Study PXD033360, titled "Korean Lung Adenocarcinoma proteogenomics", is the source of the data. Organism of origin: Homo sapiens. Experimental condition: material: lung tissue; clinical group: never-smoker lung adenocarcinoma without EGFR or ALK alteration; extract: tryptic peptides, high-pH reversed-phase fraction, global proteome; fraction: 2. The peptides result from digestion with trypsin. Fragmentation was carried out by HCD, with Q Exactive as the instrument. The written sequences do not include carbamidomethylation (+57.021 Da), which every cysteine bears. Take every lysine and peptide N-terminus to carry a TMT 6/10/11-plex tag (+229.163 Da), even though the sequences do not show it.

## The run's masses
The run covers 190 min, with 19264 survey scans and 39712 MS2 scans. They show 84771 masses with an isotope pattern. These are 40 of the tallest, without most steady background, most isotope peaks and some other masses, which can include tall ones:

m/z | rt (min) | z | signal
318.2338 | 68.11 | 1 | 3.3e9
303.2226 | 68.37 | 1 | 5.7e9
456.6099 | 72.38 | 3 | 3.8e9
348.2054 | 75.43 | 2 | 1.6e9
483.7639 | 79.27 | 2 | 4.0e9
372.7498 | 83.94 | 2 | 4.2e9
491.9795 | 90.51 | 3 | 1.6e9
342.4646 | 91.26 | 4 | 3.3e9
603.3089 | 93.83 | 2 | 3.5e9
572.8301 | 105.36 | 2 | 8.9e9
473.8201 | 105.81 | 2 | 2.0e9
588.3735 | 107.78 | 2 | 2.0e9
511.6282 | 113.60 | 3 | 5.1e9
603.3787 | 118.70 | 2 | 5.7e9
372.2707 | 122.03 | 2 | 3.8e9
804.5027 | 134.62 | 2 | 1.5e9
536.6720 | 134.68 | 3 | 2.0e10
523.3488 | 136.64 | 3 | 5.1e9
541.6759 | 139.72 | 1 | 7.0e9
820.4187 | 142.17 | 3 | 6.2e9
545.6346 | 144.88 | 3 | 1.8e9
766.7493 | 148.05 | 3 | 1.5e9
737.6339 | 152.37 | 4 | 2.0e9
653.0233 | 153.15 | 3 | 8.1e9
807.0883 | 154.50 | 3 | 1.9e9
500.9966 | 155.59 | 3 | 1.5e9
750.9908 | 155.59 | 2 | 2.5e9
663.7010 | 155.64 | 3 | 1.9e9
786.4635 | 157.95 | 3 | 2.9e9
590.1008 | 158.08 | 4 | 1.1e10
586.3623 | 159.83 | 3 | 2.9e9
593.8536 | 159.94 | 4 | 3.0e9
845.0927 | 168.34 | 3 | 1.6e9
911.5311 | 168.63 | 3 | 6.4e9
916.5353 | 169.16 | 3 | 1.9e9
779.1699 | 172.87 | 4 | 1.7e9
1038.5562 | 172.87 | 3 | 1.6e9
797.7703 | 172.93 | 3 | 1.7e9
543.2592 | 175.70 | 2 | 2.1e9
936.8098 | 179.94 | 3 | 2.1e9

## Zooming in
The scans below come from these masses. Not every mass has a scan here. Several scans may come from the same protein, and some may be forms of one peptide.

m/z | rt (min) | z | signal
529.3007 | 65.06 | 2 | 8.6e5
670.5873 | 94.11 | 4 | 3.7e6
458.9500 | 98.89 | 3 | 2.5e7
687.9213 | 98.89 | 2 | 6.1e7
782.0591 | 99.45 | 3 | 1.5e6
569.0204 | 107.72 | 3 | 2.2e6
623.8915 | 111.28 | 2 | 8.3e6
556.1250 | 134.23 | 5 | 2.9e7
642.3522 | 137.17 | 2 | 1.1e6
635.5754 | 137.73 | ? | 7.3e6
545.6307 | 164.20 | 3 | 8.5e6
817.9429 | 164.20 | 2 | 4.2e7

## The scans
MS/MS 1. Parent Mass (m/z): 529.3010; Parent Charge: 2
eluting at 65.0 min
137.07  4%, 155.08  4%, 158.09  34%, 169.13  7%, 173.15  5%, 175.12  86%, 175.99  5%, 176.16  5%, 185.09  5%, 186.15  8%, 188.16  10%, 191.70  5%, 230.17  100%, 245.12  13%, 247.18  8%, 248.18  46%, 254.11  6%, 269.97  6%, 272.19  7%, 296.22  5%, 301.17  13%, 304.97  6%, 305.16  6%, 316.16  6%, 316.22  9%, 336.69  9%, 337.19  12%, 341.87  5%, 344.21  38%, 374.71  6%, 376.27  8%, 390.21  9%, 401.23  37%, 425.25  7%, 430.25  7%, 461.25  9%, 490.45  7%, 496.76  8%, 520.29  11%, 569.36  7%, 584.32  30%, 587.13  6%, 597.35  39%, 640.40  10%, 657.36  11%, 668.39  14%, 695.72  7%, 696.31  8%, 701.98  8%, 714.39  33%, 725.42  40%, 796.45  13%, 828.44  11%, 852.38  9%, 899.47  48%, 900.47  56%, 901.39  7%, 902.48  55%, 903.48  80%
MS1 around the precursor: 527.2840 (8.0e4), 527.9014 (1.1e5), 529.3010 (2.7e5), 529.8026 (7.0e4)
Best candidate: NGPVAGASR
ID confidence: 0.99
Interpreted peaks: 158.09 y1-NH3; 175.12 y1; 230.17 cleaved tag; 245.12 y2-NH3; 316.16 y3-NH3; 316.22 a1; 344.21 b1; 390.21 y4; 401.23 b2; 461.25 y5; 520.29 p-H2O^2+; 569.36 a4; 597.35 b4; 640.40 a5; 657.36 y7; 668.39 b5; 714.39 y8; 725.42 b6; 796.45 b7

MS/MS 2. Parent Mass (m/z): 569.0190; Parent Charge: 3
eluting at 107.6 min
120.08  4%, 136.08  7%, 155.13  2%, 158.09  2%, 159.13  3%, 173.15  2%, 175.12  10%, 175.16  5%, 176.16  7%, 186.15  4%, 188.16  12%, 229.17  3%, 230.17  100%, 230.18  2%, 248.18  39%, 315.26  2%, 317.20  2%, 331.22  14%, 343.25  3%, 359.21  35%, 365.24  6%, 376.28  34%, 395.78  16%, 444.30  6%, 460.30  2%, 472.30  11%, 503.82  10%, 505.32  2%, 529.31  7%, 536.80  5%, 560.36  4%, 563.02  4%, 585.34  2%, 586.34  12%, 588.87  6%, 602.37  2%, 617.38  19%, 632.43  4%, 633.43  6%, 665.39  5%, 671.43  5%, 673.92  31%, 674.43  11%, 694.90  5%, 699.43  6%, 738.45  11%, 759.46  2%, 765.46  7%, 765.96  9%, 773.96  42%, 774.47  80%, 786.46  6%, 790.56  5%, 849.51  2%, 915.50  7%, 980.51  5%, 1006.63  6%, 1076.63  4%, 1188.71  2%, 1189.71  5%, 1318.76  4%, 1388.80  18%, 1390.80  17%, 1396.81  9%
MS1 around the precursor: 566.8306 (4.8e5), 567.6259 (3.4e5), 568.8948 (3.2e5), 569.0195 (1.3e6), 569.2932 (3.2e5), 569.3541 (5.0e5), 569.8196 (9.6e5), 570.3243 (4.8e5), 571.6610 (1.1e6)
Best candidate: ELGGLSEGKK
ID confidence: 0.99
Interpreted peaks: 230.17 cleaved tag; 331.22 a1; 359.21 b1; 376.28 y1; 395.78 y3^2+; 444.30 a2; 460.30 y4^2+; 472.30 b2; 503.82 y5^2+; 529.31 b3; 560.36 y6^2+; 563.02 p-H2O^3+; 586.34 b4; 588.87 y7^2+; 617.38 y8^2+; 665.39 b9^2+; 671.43 a5; 673.92 y9^2+; 699.43 b5; 786.46 b6; 790.56 y3; 915.50 b7; 1006.63 y5

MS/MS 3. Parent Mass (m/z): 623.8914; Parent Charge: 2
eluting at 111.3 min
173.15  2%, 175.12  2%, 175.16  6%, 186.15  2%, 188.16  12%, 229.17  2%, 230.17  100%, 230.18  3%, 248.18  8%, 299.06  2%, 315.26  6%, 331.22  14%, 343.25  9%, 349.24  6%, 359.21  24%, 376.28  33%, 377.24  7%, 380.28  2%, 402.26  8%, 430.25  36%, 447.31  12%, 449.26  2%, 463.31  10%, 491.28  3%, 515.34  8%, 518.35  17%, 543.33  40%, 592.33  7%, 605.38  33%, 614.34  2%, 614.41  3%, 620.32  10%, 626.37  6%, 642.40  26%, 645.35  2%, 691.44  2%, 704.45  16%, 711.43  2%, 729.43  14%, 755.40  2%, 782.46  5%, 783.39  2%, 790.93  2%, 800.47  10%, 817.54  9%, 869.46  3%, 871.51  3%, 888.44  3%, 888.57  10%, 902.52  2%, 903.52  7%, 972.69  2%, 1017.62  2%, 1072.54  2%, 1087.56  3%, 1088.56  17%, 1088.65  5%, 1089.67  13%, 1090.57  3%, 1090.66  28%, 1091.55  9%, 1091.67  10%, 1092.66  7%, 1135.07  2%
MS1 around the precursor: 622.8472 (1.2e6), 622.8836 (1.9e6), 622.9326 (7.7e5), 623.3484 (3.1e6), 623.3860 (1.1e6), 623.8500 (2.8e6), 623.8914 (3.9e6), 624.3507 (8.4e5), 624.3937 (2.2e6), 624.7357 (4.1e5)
Best candidate: EALVSAAK
ID confidence: 0.99
Interpreted peaks: 230.17 cleaved tag; 331.22 a1; 359.21 b1; 376.28 y1; 402.26 a2; 430.25 b2; 447.31 y2; 515.34 a3; 518.35 y3; 543.33 b3; 605.38 y4; 614.41 a4; 642.40 b4; 704.45 y5; 711.43 b5-H2O; 729.43 b5; 782.46 b6-H2O; 800.47 b6; 817.54 y6; 871.51 b7; 888.57 y7

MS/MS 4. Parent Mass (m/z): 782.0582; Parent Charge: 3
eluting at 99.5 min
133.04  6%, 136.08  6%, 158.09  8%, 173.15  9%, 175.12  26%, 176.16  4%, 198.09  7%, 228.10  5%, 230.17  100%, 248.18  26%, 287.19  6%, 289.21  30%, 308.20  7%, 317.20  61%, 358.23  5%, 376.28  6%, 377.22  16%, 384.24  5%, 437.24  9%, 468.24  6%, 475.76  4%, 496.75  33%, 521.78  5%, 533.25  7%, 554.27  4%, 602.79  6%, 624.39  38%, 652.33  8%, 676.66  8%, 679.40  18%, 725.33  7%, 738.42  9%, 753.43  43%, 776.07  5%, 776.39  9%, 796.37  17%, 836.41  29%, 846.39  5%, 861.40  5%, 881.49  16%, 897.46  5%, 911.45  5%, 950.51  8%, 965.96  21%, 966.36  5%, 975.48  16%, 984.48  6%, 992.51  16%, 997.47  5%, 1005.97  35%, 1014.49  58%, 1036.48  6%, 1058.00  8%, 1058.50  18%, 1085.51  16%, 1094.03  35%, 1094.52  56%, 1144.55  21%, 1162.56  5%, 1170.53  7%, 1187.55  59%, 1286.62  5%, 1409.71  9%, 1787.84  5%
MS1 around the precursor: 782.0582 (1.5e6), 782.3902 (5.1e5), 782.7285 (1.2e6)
Best candidate: SPPLEQCVPDRGQQYQGR
ID confidence: 0.99
Interpreted peaks: 133.04 Imm-C(cam); 136.08 Imm-Y; 158.09 y1-NH3; 175.12 y1; 230.17 cleaved tag; 289.21 a1; 308.20 int. PPL; 317.20 b1; 437.24 int. PPLE; 468.24 int. PLEQ; 496.75 y8^2+; 554.27 y9^2+; 602.79 y10^2+; 624.39 b4; 652.33 y11^2+; 676.66 y17^3+; 725.33 int. PPLEQC; 753.43 b5; 776.39 p-NH3^3+; 796.37 y13^2+; 881.49 b6; 911.45 b14^2+; 965.96 y16^2+; 975.48 y8-NH3; 984.48 b15-NH3^2+; 992.51 y8; 1005.97 y17-NH3^2+; 1014.49 y17^2+; 1187.55 y10-NH3; 1286.62 y11-NH3

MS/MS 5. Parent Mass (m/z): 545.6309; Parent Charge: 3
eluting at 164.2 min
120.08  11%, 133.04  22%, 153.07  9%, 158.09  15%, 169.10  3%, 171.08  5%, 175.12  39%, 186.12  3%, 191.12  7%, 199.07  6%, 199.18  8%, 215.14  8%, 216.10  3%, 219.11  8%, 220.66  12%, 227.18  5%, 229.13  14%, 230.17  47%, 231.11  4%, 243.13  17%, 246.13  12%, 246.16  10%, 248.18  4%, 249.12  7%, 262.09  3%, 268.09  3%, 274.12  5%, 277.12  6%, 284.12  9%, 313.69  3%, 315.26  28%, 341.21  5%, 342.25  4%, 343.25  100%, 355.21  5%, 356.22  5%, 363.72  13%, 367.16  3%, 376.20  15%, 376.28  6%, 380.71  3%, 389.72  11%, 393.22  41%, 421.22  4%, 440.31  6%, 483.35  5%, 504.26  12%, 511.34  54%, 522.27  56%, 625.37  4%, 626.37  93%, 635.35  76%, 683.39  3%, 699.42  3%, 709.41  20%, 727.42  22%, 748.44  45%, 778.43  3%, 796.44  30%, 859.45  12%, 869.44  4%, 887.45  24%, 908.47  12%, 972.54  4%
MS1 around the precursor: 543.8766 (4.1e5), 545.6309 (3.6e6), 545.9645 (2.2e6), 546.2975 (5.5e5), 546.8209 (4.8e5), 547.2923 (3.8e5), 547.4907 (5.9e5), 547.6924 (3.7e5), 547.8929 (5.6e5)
Best candidate: LPADTCLLEFAR
ID confidence: 0.99
Interpreted peaks: 120.08 Imm-F; 133.04 Imm-C(cam); 158.09 y1-NH3; 169.10 int. PA; 175.12 y1; 191.12 int. FA-CO; 199.18 int. LL-CO; 215.14 int. LE-CO; 219.11 int. FA; 227.18 int. LL; 229.13 y2-NH3; 230.17 cleaved tag; 243.13 int. LE; 246.13 int. CL-CO; 246.16 y2; 249.12 int. EF-CO; 262.09 int. TC; 274.12 int. CL; 277.12 int. EF; 284.12 int. PAD; 315.26 a1; 343.25 b1; 356.22 int. LLE; 376.20 y3-NH3; 393.22 y3; 440.31 b2; 483.35 a3; 504.26 y4-H2O; 511.34 b3; 522.27 y4; 626.37 b4; 635.35 y5; 699.42 a5; 709.41 b5-H2O; 727.42 b5; 748.44 y6; 859.45 a6; 869.44 b6-H2O; 887.45 b6; 908.47 y7

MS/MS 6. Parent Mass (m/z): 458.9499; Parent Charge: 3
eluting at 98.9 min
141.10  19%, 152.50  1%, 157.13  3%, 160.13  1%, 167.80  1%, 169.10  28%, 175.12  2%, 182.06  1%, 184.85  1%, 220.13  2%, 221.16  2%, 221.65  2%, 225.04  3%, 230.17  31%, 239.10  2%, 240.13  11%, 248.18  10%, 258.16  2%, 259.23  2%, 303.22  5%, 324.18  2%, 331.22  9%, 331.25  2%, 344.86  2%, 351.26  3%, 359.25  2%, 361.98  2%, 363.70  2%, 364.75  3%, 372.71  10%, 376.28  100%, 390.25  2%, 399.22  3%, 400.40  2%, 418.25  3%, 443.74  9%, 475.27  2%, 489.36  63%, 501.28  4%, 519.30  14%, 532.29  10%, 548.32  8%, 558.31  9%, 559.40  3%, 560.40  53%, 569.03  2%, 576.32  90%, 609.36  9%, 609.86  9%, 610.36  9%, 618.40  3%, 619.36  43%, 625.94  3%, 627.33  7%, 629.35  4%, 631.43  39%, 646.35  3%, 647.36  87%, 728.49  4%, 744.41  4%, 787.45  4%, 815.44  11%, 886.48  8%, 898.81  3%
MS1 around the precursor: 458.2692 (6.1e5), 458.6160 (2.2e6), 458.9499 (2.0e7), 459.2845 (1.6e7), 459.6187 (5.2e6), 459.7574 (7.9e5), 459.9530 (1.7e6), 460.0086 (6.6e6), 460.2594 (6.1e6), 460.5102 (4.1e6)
Best candidate: TSTGAPAAIK
ID confidence: 0.99
Interpreted peaks: 141.10 int. AP-CO; 169.10 int. AP; 230.17 cleaved tag; 240.13 int. APA; 303.22 a1; 331.22 b1; 359.25 y1-NH3; 364.75 y5^2+; 376.28 y1; 390.25 a2; 418.25 b2; 489.36 y2; 501.28 b3-H2O; 519.30 b3; 548.32 a4; 558.31 b4-H2O; 560.40 y3; 576.32 b4; 619.36 a5; 629.35 b5-H2O; 631.43 y4; 647.36 b5; 728.49 y5; 744.41 b6; 787.45 a7; 815.44 b7; 886.48 b8

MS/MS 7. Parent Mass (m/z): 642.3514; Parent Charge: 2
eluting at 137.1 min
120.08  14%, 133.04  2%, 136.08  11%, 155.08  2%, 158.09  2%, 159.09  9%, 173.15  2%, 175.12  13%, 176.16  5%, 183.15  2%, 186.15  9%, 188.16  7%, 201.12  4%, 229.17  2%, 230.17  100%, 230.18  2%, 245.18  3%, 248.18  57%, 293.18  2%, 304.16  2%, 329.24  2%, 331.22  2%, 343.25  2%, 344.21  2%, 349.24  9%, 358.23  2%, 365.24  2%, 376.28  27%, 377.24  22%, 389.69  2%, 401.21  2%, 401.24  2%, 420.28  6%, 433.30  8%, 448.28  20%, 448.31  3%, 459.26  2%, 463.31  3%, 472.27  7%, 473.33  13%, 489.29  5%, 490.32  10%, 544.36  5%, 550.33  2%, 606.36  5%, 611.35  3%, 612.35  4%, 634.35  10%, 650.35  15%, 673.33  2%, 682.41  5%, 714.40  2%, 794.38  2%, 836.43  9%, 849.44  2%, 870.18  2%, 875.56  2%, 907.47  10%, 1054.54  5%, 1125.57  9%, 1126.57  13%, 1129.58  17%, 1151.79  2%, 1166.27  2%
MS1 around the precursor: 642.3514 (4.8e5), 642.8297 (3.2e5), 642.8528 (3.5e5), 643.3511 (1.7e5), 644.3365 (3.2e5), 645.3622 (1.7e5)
Best candidate: FAWCGGK
ID confidence: 0.99
Interpreted peaks: 120.08 Imm-F; 133.04 Imm-C(cam); 159.09 Imm-W; 230.17 cleaved tag; 349.24 a1; 376.28 y1; 377.24 b1; 420.28 a2; 433.30 y2; 448.28 b2; 490.32 y3; 606.36 a3; 634.35 b3; 650.35 y4; 794.38 b4; 836.43 y5; 907.47 y6

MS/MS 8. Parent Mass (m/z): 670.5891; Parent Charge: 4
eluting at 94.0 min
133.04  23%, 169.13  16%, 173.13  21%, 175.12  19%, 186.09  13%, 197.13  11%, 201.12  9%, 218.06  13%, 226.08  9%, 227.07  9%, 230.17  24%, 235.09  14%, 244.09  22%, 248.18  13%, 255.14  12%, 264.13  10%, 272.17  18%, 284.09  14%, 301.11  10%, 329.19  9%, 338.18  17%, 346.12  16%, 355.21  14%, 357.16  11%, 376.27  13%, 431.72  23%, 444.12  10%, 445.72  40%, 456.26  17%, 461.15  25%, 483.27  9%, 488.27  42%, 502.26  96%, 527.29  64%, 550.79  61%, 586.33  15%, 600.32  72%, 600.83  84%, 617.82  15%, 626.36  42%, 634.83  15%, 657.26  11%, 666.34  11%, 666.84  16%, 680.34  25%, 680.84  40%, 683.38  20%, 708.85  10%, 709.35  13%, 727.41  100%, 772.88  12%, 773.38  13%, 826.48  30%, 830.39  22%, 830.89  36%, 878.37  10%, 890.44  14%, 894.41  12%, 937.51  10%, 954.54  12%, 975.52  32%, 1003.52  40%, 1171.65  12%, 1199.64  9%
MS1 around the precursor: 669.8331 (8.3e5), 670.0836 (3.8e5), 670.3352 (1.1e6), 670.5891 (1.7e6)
Best candidate: RQECSIPVCGQDQVTVAM[Oxidation]TPR picked at isotope +2
ID confidence: 0.90
Interpreted peaks: 133.04 Imm-C(cam); 175.12 y1; 230.17 cleaved tag; 255.14 y2-NH3; 272.17 y2; 301.11 int. GQD; 346.12 int. CGQ; 355.21 y3-H2O; 357.16 int. PVC; 445.72 b5^2+; 456.26 y4-CH4SO; 461.15 int. CGQD; 502.26 b6^2+; 527.29 y5-CH4SO; 550.79 b7^2+; 600.32 b8^2+; 600.83 b8^2+ isotope; 626.36 y6-CH4SO; 657.26 int. PVCGQD; 680.34 b9^2+; 680.84 b9^2+ isotope; 708.85 b10^2+; 709.35 b10^2+ isotope; 727.41 y7-CH4SO; 772.88 b11^2+; 773.38 b11^2+ isotope; 826.48 y8-CH4SO; 830.39 b12^2+; 830.89 b12^2+ isotope; 890.44 b5; 894.41 b13^2+; 954.54 y9-CH4SO; 975.52 a6; 1003.52 b6; 1171.65 a8; 1199.64 b8

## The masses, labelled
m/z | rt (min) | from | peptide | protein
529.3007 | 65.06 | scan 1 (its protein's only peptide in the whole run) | NGPVAGASR | EEF1D (rests on one peptide)
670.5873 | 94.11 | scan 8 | RQECSIPVCGQDQVTVAM[Oxidation]TPR picked at isotope +2 | F2
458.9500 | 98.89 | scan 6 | TSTGAPAAIK | CAPG
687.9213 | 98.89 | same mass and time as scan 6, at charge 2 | TSTGAPAAIK | CAPG
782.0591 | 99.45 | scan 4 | SPPLEQCVPDRGQQYQGR | F2
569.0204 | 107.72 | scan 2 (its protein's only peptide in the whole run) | ELGGLSEGKK | PTGR3 (rests on one peptide)
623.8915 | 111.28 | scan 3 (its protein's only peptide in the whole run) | EALVSAAK | CCDC91 (rests on one peptide)
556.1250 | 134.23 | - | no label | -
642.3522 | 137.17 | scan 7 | FAWCGGK | CAPG
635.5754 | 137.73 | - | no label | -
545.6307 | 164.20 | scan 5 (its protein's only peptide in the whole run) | LPADTCLLEFAR | LPCAT1 (rests on one peptide)
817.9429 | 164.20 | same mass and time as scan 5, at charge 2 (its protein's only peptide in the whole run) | LPADTCLLEFAR | LPCAT1 (rests on one peptide)

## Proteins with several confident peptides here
- Scans 4 and 8: 2 peptides of Prothrombin (F2, P00734). These scans cover residues 178-198 and 207-224 of its 622 residues.
- Scans 6 and 7: 2 peptides of Macrophage-capping protein (CAPG, P40121). These scans cover residues 128-137 and 175-181 of its 348 residues.